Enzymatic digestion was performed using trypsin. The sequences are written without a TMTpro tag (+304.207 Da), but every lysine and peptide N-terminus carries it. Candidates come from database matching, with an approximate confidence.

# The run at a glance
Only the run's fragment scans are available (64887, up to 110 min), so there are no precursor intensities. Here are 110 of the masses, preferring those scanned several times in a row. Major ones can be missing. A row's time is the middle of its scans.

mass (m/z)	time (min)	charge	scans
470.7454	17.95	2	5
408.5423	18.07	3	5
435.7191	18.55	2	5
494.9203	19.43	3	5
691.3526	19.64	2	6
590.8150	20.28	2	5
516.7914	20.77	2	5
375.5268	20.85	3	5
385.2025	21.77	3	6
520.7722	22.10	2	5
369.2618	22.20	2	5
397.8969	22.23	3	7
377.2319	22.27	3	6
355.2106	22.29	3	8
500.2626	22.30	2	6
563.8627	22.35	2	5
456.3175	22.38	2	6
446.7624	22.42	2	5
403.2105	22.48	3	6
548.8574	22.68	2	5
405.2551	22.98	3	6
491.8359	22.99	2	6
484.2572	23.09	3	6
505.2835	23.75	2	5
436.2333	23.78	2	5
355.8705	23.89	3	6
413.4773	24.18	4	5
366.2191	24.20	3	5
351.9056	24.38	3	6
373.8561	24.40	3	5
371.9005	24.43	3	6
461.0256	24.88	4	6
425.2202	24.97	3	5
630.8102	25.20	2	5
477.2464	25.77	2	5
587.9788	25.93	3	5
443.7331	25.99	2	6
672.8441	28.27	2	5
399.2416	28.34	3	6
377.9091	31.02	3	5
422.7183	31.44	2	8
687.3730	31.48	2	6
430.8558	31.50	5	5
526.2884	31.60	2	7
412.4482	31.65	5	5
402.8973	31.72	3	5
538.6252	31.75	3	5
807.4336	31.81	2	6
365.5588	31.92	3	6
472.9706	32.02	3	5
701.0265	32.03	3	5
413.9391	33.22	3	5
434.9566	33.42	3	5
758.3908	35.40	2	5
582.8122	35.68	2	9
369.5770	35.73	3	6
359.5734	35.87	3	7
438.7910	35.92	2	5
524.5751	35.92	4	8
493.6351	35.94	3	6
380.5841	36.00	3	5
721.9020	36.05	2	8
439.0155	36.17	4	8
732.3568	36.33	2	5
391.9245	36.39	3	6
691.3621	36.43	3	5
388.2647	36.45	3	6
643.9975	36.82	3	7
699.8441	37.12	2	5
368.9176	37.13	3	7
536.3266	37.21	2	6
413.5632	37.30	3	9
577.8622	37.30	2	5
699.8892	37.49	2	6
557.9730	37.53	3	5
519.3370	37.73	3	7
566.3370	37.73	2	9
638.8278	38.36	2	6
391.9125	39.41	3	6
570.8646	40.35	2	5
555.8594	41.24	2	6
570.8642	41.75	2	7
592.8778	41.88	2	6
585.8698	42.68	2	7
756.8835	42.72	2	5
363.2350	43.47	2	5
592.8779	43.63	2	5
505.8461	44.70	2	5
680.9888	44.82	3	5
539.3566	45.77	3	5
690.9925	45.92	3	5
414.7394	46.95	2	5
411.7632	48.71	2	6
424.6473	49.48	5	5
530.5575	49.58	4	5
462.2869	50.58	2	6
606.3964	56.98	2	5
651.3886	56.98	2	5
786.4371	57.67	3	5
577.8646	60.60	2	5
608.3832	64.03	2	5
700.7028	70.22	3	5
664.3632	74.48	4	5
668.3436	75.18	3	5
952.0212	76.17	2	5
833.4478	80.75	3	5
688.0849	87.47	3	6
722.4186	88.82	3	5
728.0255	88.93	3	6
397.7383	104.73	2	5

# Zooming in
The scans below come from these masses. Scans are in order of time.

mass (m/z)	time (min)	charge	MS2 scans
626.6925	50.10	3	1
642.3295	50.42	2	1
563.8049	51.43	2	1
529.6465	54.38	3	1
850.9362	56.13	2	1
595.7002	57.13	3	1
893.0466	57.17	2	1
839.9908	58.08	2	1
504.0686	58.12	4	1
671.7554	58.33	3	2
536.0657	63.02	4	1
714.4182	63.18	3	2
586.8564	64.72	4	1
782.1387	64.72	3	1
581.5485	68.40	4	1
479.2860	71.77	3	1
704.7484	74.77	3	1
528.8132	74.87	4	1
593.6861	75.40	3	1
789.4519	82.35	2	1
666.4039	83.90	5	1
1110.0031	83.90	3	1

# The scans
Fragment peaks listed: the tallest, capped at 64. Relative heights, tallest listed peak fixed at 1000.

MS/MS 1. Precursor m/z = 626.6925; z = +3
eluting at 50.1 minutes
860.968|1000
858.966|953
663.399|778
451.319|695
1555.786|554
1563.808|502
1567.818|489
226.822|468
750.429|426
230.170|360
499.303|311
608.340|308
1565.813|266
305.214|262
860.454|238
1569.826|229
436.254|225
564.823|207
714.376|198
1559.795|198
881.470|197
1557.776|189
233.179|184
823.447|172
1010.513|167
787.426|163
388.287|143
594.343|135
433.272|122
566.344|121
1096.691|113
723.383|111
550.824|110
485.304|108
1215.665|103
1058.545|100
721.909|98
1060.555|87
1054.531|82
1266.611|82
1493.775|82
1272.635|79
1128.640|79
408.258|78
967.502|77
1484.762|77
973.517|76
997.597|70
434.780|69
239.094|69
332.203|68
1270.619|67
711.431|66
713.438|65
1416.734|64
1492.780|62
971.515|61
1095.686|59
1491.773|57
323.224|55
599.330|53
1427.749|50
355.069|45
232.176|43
Fragment annotation:
451.32 y1 +K
566.34 y2 +D
663.40 y3 +P
332.20 y3(2+)
750.43 y4 +S
881.47 y5 +M
1010.51 y6 +E
721.91 y7(2+) +K
436.25 b1 +M
434.78 b2(2+) +K
997.60 b3 +E
499.30 b3(2+)
1128.64 b4 +M
564.82 b4(2+)
1215.67 b5 +S
608.34 b5(2+)
1427.75 b7 +PD
714.38 b7(2+)
599.33 b5-H2O(2+)
408.26 a1
305.21 intact tag
Proposed peptide: MKEMSPDK - 99%

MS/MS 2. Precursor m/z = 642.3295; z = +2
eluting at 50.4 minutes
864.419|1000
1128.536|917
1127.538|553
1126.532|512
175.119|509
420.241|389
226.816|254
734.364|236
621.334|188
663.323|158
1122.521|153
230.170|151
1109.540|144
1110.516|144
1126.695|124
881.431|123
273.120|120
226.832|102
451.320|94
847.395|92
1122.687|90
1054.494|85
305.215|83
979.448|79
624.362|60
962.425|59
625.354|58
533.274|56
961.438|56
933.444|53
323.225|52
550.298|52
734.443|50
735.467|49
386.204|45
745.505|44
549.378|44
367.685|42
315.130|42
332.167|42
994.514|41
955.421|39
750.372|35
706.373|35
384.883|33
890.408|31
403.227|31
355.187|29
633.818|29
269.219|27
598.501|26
Fragment annotation:
175.12 y1 +R
403.23 y3 +LD
550.30 y4 +F
621.33 y5 +A
750.37 y6 +E
864.42 y7 +N
420.24 b1 +N[Deamidated]
663.32 b3 +NE
734.36 b4 +A
881.43 b5 +F
994.51 b6 +L
1109.54 b7 +D
273.12 y2-NH3
386.20 y3-NH3
533.27 y4-NH3
847.40 y7-NH3
633.82 prec-NH3(2+)
315.13 int(NEA)
305.22 intact tag
Proposed peptide: N[Deamidated]NEAFLDR - 99%

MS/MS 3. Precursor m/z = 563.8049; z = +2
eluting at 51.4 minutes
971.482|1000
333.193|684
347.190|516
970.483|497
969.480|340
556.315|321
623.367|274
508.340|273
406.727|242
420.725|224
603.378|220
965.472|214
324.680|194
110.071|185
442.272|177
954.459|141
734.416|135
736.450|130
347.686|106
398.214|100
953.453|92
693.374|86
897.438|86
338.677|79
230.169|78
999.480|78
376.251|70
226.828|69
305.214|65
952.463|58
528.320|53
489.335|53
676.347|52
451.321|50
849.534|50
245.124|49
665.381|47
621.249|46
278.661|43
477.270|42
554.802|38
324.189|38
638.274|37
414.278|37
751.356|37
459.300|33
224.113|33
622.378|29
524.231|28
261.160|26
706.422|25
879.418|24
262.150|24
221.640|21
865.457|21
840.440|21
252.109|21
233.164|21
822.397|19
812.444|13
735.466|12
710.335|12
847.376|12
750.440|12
Fragment annotation:
262.15 y2 +SR
524.23 y4 +MM
638.27 y5 +N
751.36 y6 +I
376.25 b1 +A
489.34 b2 +I
603.38 b3 +N
734.42 b4 +M
865.46 b5 +M
245.12 y2-NH3
621.25 y5-NH3
706.42 a4
554.80 prec-H2O(2+)
305.21 intact tag
Proposed peptide: AINMMSR - 90%

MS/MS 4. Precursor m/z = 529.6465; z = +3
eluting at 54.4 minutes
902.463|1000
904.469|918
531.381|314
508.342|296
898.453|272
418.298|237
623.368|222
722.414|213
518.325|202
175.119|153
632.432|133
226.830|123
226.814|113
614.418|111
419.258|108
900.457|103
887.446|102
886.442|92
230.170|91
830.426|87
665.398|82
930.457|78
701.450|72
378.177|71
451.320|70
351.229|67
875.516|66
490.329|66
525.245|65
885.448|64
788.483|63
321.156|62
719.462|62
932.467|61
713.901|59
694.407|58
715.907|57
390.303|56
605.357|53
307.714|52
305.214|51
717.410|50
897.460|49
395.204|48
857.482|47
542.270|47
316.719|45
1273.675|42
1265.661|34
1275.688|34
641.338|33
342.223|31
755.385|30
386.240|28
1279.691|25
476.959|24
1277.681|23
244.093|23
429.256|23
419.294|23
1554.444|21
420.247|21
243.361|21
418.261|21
Fragment annotation:
451.32 y1 +K
508.34 y2 +G
623.37 y3 +D
694.41 y4 +A
418.30 b1 +L
531.38 b2 +I
632.43 b3 +T
719.46 b4 +S
490.33 y2-H2O
605.36 y3-H2O
614.42 b3-H2O
701.45 b4-H2O
788.48 b5-H2O
875.52 b6-H2O
390.30 a1
244.09 int(ADG)
305.21 intact tag
Proposed peptide: LITSSSADGK - 99%

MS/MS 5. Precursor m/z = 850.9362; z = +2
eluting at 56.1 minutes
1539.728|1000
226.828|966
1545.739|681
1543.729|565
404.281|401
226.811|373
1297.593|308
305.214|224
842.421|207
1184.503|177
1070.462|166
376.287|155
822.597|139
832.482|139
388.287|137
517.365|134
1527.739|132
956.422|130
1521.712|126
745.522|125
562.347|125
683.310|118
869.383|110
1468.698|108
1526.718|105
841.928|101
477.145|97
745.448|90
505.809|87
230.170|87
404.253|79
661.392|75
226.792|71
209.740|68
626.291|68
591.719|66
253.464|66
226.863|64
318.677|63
Fragment annotation:
626.29 y6
683.31 y7 +G
869.38 y8 +W
956.42 y9 +S
1070.46 y10 +N
1184.50 y11 +N
1297.59 y12 +I
404.28 b1 +V
517.37 b2 +I
745.45 b4 +NN
832.48 b5 +S
376.29 a1
841.93 prec-H2O(2+)
842.42 prec-NH3(2+)
305.21 intact tag
Proposed peptide: VINNSWGGSGYSR - 99%

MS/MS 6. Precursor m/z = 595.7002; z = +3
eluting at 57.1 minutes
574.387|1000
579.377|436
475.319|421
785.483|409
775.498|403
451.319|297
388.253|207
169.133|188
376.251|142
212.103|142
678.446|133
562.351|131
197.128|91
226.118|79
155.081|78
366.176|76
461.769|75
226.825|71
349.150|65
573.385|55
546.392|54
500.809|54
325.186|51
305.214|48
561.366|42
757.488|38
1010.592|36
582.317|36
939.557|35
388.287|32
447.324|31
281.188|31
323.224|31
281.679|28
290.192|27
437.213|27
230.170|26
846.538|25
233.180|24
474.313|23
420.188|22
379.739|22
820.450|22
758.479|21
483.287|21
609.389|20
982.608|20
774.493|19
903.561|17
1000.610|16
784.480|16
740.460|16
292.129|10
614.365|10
Fragment annotation:
451.32 y1 +K
579.38 y2 +Q
290.19 y2(2+)
678.45 y3 +V
775.50 y4 +P
388.25 y4(2+)
846.54 y5 +A
903.56 y6 +G
1000.61 y7 +P
500.81 y7(2+)
376.25 b1 +A
475.32 b2 +V
574.39 b3 +V
785.48 b5 +PN
939.56 b7 +PG
1010.59 b8 +A
561.37 y2-H2O
562.35 y2-NH3
281.68 y2-NH3(2+)
757.49 y4-H2O
758.48 y4-NH3
379.74 y4-NH3(2+)
447.32 a2
546.39 a3
155.08 int(PG)
169.13 int(VP-CO)
197.13 int(VP)
212.10 int(PN)
226.12 int(PGA)
325.19 int(PVQ)
366.18 int(PNPG)
437.21 int(PNPGA)
305.21 intact tag
Proposed peptide: AVVPNPGAPVQK - 99%

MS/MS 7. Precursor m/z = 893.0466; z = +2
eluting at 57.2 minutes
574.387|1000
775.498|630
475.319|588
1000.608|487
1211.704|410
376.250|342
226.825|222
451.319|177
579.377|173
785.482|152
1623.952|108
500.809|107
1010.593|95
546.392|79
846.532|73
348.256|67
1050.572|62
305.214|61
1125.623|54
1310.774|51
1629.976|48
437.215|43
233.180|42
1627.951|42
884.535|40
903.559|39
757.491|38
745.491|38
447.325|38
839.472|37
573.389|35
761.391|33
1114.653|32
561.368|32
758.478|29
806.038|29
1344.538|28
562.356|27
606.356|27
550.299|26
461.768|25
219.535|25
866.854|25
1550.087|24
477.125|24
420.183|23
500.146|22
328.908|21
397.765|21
The same neutral mass as scan 6, in a different charge state and at about the same time. The peaks in common include scan 6's b8, y1, y2, y4, y5, y6, y7 and y7(2+).
Fragment annotation:
451.32 y1 +K
579.38 y2 +Q
775.50 y4 +PV
846.53 y5 +A
903.56 y6 +G
1000.61 y7 +P
500.81 y7(2+)
1114.65 y8 +N
1211.70 y9 +P
606.36 y9(2+)
1310.77 y10 +V
376.25 b1 +A
475.32 b2 +V
574.39 b3 +V
785.48 b5 +PN
1010.59 b8 +PGA
561.37 y2-H2O
562.36 y2-NH3
757.49 y4-H2O
758.48 y4-NH3
348.26 a1
447.33 a2
546.39 a3
884.54 prec-NH3(2+)
437.22 int(PNPGA)
550.30 int(PGAPVQ)
305.21 intact tag
Proposed peptide: AVVPNPGAPVQK - 99%

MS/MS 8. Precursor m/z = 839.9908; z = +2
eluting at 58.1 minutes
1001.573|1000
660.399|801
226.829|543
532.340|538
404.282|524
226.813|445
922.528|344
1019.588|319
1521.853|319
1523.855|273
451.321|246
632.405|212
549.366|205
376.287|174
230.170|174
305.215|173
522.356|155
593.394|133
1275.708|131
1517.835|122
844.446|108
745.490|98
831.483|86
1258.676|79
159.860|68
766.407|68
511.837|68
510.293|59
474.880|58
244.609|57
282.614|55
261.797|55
Fragment annotation:
451.32 y1 +K
522.36 y2 +A
593.39 y3 +A
922.53 y6 +E[Dehydrated]FA
1019.59 y7 +P
510.29 y7(2+)
1275.71 y9 +QQ
404.28 b1 +V
532.34 b2 +Q
660.40 b3 +Q
1001.57 y7-H2O
1258.68 y9-NH3
376.29 a1
632.41 a3
831.48 prec-NH3(2+)
305.22 intact tag
Proposed peptide: VQQPE[Dehydrated]FAAAK - 85%

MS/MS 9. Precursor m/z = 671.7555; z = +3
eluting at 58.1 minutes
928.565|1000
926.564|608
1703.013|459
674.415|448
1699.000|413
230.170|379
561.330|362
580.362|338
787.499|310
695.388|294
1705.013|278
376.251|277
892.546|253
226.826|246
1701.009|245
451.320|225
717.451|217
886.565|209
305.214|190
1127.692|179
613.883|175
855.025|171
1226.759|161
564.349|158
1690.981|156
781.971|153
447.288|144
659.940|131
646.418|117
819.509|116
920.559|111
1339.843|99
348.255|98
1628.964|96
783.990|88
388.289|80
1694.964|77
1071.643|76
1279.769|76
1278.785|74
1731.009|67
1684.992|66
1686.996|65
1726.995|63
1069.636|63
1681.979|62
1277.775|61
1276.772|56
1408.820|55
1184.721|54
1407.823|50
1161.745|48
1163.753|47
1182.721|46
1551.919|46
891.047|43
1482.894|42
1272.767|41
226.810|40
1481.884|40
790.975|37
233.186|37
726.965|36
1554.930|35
Fragment annotation:
451.32 y1 +K
580.36 y2 +E
695.39 y3 +D
1127.69 y4 +K
564.35 y4(2+)
1226.76 y5 +V
613.88 y5(2+)
1339.84 y6 +I
726.97 y7(2+) +I
783.99 y8(2+) +N
819.51 y9(2+) +A
376.25 b1 +A
447.29 b2 +A
561.33 b3 +N
674.42 b4 +I
787.50 b5 +I
886.57 b6 +V
659.94 b7(2+) +K
717.45 b8(2+) +D
781.97 b9(2+) +E
348.26 a1
646.42 a4
305.21 intact tag
Proposed peptide: AANIIVKDEK - 99%

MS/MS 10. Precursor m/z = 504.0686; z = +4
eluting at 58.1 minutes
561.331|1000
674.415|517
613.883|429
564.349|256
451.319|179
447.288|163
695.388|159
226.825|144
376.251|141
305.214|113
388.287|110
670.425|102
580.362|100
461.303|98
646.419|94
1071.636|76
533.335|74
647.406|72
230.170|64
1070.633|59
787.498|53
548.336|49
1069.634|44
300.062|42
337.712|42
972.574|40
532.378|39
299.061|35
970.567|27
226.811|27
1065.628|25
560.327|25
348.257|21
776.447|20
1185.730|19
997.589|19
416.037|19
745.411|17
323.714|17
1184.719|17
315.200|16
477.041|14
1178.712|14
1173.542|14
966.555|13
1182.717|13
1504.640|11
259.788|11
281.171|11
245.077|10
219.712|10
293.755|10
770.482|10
Same neutral mass as scan 9, at another charge and at about the same time. Recurring here: that scan's b3, b4, b5, y1, y2, y3, y4(2+) and y5(2+).
Fragment annotation:
451.32 y1 +K
580.36 y2 +E
695.39 y3 +D
564.35 y4(2+) +K
613.88 y5(2+) +V
670.43 y6(2+) +I
376.25 b1 +A
447.29 b2 +A
561.33 b3 +N
674.42 b4 +I
787.50 b5 +I
348.26 a1
533.34 a3
646.42 a4
245.08 int(DE)
532.38 int(VK)
548.34 int(KD)
647.41 int(VKD)
776.45 int(VKDE)
305.21 intact tag
Proposed peptide: AANIIVKDEK - 99%

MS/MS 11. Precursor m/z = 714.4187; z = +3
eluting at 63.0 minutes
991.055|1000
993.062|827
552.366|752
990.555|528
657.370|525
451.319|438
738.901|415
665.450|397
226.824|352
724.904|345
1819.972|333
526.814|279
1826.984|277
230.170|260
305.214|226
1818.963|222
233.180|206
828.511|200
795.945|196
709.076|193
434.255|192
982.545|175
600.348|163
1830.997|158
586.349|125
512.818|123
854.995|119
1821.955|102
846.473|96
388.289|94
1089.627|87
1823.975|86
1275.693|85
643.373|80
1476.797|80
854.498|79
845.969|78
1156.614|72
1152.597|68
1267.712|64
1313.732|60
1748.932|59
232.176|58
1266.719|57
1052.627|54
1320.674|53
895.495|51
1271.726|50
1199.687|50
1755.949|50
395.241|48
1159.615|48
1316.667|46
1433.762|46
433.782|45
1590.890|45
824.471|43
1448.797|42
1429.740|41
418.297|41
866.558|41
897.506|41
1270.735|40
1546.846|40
Fragment annotation:
451.32 y1 +K
552.37 y2 +T
665.45 y3 +L
828.51 y4 +Y
1089.63 y6 +FN
1275.69 y8 +GE
854.50 y9(2+) +K
434.26 b1 +E
866.56 b2 +K
433.78 b2(2+)
1052.63 b4 +GE
526.81 b4(2+)
1199.69 b5 +F
600.35 b5(2+)
1313.73 b6 +N
657.37 b6(2+)
1476.80 b7 +Y
738.90 b7(2+)
845.97 b9(2+) +LT
1448.80 a7
305.21 intact tag
846.47 b9(2+) iso1
855.00 y9(2+) iso1
Proposed peptide: EKGEFNYLTK - 99%

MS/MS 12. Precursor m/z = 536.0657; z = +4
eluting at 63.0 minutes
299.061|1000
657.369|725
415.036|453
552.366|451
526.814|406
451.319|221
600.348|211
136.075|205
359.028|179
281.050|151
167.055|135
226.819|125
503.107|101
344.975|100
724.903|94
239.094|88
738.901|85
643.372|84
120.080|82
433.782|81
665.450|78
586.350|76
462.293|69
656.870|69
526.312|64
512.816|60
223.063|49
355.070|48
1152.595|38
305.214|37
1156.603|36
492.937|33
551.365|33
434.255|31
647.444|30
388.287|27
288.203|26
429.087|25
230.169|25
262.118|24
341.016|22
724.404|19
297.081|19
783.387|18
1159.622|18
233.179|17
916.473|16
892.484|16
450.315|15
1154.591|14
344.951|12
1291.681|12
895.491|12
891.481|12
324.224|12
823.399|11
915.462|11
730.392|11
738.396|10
The same neutral mass as scan 11, at another charge and at about the same time. Recurring here: that scan's b2(2+), b4(2+), b5(2+), b6(2+), b7(2+), y1, y2 and y3.
Fragment annotation:
451.32 y1 +K
552.37 y2 +T
665.45 y3 +L
434.26 b1 +E
433.78 b2(2+) +K
462.29 b3(2+) +G
526.81 b4(2+) +E
600.35 b5(2+) +F
657.37 b6(2+) +N
738.90 b7(2+) +Y
647.44 y3-H2O
324.22 y3-H2O(2+)
730.39 b7-NH3(2+)
262.12 int(FN)
120.08 imm. F
136.08 imm. Y
305.21 intact tag
Proposed peptide: EKGEFNYLTK - 99%

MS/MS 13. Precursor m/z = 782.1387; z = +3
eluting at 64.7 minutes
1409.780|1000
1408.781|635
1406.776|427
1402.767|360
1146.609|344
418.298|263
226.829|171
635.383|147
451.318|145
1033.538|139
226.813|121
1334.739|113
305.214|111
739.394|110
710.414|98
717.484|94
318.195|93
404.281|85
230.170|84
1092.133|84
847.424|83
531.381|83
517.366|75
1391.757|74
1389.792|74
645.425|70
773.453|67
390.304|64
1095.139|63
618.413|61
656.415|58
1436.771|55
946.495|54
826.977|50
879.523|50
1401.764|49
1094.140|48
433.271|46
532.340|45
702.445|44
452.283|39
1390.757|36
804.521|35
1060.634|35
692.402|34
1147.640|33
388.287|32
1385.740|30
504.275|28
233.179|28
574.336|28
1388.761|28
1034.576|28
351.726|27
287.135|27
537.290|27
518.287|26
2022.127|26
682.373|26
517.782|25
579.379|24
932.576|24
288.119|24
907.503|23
Fragment annotation:
451.32 y1 +K
579.38 y2 +Q
433.27 b1 +Q
532.34 b2 +V
879.52 b5 +YAL
656.42 b6(2+) +K
826.98 b9(2+) +PED
305.21 intact tag
Proposed peptide: QVYALKPEDIQK - 90%
Apparently also in the isolation window: ILSVSQQSLER, 2+, precursor 782.45. Ions: y4 504.28, b2 531.38, b3 618.41, b4 717.48, y7 847.42, b6 932.58, y8 946.50, b7 1060.63, y10 1146.61, b10 1389.79

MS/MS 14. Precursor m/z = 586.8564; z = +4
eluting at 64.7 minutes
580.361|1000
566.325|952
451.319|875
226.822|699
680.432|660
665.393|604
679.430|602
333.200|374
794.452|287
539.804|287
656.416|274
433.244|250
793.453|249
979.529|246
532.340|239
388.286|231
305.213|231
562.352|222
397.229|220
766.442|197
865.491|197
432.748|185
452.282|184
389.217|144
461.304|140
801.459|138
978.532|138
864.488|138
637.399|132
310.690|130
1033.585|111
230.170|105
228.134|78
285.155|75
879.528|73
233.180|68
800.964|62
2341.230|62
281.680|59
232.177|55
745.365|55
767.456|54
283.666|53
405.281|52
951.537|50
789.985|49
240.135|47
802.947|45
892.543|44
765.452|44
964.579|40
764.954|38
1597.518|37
The same neutral mass as scan 13, in a different charge state and at about the same time. Recurring here: that scan's b2, b5, b6(2+) and y1.
Fragment annotation:
451.32 y1 +K
1033.59 y6
789.99 y8(2+) +LK
532.34 b2 +QV
766.44 b4 +YA
879.53 b5 +L
656.42 b6(2+) +K
562.35 y2-NH3
281.68 y2-NH3(2+)
405.28 a1
305.21 intact tag
Proposed peptide: QVYALKPEDIQK - 90%
Apparently also in the isolation window: FNVQANVVEK, 3+, precursor 586.01. Ions: b2 566.33, y2 580.36, b3 665.39, y3 679.43, b4 793.45, b5 864.49, y5 892.54, b6 978.53

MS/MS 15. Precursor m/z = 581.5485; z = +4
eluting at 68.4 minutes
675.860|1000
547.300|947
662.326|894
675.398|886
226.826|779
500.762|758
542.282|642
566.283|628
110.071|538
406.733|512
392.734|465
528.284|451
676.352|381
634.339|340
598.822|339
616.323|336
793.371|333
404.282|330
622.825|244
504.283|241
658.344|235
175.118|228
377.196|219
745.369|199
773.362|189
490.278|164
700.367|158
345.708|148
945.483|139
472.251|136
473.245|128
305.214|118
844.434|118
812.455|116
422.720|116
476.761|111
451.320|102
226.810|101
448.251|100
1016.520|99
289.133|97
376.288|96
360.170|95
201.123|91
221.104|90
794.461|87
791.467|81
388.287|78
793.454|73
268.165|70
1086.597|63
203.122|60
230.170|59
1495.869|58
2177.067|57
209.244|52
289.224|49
Fragment annotation:
175.12 y1 +R
377.20 y3 +AM
490.28 y4 +L
547.30 y5 +G
662.33 y12(2+)
404.28 b1 +V
675.40 b4 +VGD
812.46 b5 +H
406.73 b5(2+)
472.25 b6(2+) +M
500.76 b7(2+) +G
566.28 b8(2+) +M
622.83 b9(2+) +L
658.34 b10(2+) +A
289.13 y2-NH3
360.17 y3-NH3
376.29 a1
201.12 int(TV)
110.07 imm. H
305.21 intact tag
Proposed peptide: VVGDHMGMLATVM[Oxidation]NGLAMR - 99%

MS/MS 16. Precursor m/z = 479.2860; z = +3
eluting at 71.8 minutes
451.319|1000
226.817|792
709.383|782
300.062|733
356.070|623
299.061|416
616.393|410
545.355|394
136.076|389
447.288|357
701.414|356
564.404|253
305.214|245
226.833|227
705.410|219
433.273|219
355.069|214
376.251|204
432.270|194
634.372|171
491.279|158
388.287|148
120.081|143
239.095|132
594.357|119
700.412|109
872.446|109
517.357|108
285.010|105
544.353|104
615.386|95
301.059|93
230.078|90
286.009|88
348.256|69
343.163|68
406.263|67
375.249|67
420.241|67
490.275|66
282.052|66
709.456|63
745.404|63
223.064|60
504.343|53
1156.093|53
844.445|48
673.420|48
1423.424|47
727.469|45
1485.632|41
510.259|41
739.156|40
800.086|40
Fragment annotation:
451.32 y1 +K
564.40 y2 +L
727.47 y3 +Y
376.25 b1 +A
447.29 b2 +A
594.36 b3 +F
709.38 b4 +D
872.45 b5 +Y
709.46 y3-H2O
348.26 a1
120.08 imm. F
136.08 imm. Y
305.21 intact tag
Proposed peptide: AAFDYLK - 99%

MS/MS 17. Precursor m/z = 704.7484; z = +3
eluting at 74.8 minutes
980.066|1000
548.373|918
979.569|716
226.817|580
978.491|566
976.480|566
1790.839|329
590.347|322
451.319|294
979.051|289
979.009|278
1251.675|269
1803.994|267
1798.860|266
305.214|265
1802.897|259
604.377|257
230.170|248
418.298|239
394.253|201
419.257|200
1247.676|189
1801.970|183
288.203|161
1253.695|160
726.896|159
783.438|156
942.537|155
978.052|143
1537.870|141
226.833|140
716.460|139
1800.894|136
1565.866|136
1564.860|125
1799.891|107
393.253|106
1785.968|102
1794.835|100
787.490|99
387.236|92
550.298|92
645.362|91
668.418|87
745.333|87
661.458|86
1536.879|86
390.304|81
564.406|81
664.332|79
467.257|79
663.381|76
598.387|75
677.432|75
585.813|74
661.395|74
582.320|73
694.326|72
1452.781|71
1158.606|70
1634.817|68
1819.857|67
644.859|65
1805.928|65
Fragment annotation:
451.32 y1 +K
548.37 y2 +P
661.46 y3 +L
668.42 y8(2+)
1537.87 y10 +SD
419.26 b1 +N
467.26 b6(2+)
644.86 b9(2+) +LEL
1564.86 b11 +YL
1158.61 b8-NH3
305.21 intact tag
645.36 b9(2+) iso1
1565.87 b11 iso1
Proposed peptide: NGVSDRLELYLPK - 99%

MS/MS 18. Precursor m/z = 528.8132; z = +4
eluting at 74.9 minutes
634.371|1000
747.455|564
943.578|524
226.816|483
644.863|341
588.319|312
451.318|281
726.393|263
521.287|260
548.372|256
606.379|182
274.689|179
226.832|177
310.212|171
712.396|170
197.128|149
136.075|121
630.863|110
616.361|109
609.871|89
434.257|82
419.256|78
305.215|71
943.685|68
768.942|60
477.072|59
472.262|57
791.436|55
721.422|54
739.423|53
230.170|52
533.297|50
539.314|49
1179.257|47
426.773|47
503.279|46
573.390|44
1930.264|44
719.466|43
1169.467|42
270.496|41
Same neutral mass as scan 17, at another charge and at about the same time. Shared peaks include that scan's b1, b9(2+), y1 and y2.
Fragment annotation:
451.32 y1 +K
548.37 y2 +P
274.69 y2(2+)
419.26 b1 +N
588.32 b8(2+)
644.86 b9(2+) +L
726.39 b10(2+) +Y
136.08 imm. Y
305.22 intact tag
Proposed peptide: NGVSDRLELYLPK - 99%

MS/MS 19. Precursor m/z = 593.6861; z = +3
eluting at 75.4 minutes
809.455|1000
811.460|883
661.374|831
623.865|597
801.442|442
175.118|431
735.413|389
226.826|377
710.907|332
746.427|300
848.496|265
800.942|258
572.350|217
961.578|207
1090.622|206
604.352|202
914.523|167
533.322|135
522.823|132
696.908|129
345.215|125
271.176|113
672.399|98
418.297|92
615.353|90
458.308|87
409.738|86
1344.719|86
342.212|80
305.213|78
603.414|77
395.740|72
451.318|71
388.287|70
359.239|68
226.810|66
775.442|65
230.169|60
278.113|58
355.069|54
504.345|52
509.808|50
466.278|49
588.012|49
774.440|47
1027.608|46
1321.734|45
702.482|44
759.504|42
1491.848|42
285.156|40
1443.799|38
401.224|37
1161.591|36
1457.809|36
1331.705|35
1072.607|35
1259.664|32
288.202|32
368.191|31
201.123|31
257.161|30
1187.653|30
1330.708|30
Fragment annotation:
175.12 y1 +R
288.20 y2 +I
359.24 y3 +A
458.31 y4 +V
572.35 y5 +N
735.41 y6 +Y
848.50 y7 +L
961.58 y8 +L
1090.62 y9 +E
623.87 y10(2+) +R
418.30 b1 +L
533.32 b2 +D
345.22 b3(2+) +R
409.74 b4(2+) +E
466.28 b5(2+) +L
522.82 b6(2+) +L
604.35 b7(2+) +Y
1321.73 b8 +N
661.37 b8(2+)
710.91 b9(2+) +V
1491.85 b10 +A
746.43 b10(2+)
271.18 y2-NH3
342.21 y3-NH3
1072.61 y9-H2O
615.35 y10-NH3(2+)
1344.72 y11-NH3
672.40 b3-NH3
801.44 b4-NH3
401.22 b4-NH3(2+)
914.52 b5-NH3
1027.61 b6-NH3
588.01 prec-NH3(3+)
278.11 int(YN)
285.16 int(NVA)
305.21 intact tag
Proposed peptide: LDRELLYNVAIR - 99%

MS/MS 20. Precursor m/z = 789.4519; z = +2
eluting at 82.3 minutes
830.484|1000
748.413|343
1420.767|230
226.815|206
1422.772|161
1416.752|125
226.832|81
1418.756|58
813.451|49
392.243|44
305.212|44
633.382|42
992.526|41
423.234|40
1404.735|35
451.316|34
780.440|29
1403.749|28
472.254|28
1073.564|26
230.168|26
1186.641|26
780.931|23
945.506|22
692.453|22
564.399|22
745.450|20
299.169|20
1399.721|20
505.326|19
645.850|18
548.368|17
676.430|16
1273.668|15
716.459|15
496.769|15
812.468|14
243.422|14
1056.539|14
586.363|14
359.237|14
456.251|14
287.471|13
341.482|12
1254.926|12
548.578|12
Fragment annotation:
359.24 y3 +ALR
586.36 y5 +LN
830.48 y7 +PF
945.51 y8 +D
1073.56 y9 +Q
1186.64 y10 +L
392.24 b1 +S
505.33 b2 +L
633.38 b3 +Q
748.41 b4 +D
992.53 b6 +PF
456.25 y4-NH3
813.45 y7-NH3
1056.54 y9-NH3
1273.67 b9-NH3
780.44 prec-H2O(2+)
780.93 prec-NH3(2+)
299.17 int(LNA)
472.25 int(PFLN)
305.21 intact tag
Proposed peptide: SLQDPFLNALR - 99%

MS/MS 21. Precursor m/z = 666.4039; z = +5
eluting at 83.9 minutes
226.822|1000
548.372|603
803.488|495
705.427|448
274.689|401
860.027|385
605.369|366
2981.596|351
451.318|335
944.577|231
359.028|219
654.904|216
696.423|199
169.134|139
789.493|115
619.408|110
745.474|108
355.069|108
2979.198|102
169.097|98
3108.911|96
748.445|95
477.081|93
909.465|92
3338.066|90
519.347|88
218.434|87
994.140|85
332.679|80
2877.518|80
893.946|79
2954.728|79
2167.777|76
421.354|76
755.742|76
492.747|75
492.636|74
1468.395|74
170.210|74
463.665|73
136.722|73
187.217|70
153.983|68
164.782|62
Fragment annotation:
451.32 y1 +K
548.37 y2 +P
274.69 y2(2+)
619.41 y3 +A
748.45 y4 +E
944.58 y6 +PV
605.37 b5(2+)
654.90 b6(2+) +V
705.43 b7(2+) +T
803.49 b9(2+) +PV
860.03 b10(2+) +I
696.42 b7-H2O(2+)
169.10 int(PA)
Proposed peptide: TEEIKVTPVIPAVTPSIPVEAPK - 90%

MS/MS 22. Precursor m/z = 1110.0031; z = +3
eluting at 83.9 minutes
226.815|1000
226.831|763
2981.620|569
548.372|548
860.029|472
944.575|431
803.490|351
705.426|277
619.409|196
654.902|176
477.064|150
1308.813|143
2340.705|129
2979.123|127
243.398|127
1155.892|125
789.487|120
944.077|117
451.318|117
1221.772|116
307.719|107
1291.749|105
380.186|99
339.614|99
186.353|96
The same neutral mass as scan 21, in a different charge state and at about the same time. Shared peaks include that scan's b6(2+), b7(2+), b9(2+), b10(2+), y1, y2, y3 and y6.
Fragment annotation:
451.32 y1 +K
548.37 y2 +P
619.41 y3 +A
944.58 y6 +PVE
1308.81 b6
654.90 b6(2+)
705.43 b7(2+) +T
803.49 b9(2+) +PV
860.03 b10(2+) +I
944.08 b12(2+) +PA
Proposed peptide: TEEIKVTPVIPAVTPSIPVEAPK - 90%

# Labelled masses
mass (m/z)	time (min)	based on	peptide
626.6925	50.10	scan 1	MKEMSPDK
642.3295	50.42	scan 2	N[Deamidated]NEAFLDR
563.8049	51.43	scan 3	AINMMSR
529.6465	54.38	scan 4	LITSSSADGK
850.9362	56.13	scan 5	VINNSWGGSGYSR
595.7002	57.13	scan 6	AVVPNPGAPVQK
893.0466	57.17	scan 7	AVVPNPGAPVQK
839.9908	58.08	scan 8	VQQPE[Dehydrated]FAAAK
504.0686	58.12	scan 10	AANIIVKDEK
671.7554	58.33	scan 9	AANIIVKDEK
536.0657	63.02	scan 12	EKGEFNYLTK
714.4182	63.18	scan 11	EKGEFNYLTK
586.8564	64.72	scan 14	QVYALKPEDIQK
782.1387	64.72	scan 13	QVYALKPEDIQK
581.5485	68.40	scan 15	VVGDHMGMLATVM[Oxidation]NGLAMR
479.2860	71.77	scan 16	AAFDYLK
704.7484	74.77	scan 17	NGVSDRLELYLPK
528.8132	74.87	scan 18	NGVSDRLELYLPK
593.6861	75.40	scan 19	LDRELLYNVAIR
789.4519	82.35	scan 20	SLQDPFLNALR
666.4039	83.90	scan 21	TEEIKVTPVIPAVTPSIPVEAPK
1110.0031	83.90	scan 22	TEEIKVTPVIPAVTPSIPVEAPK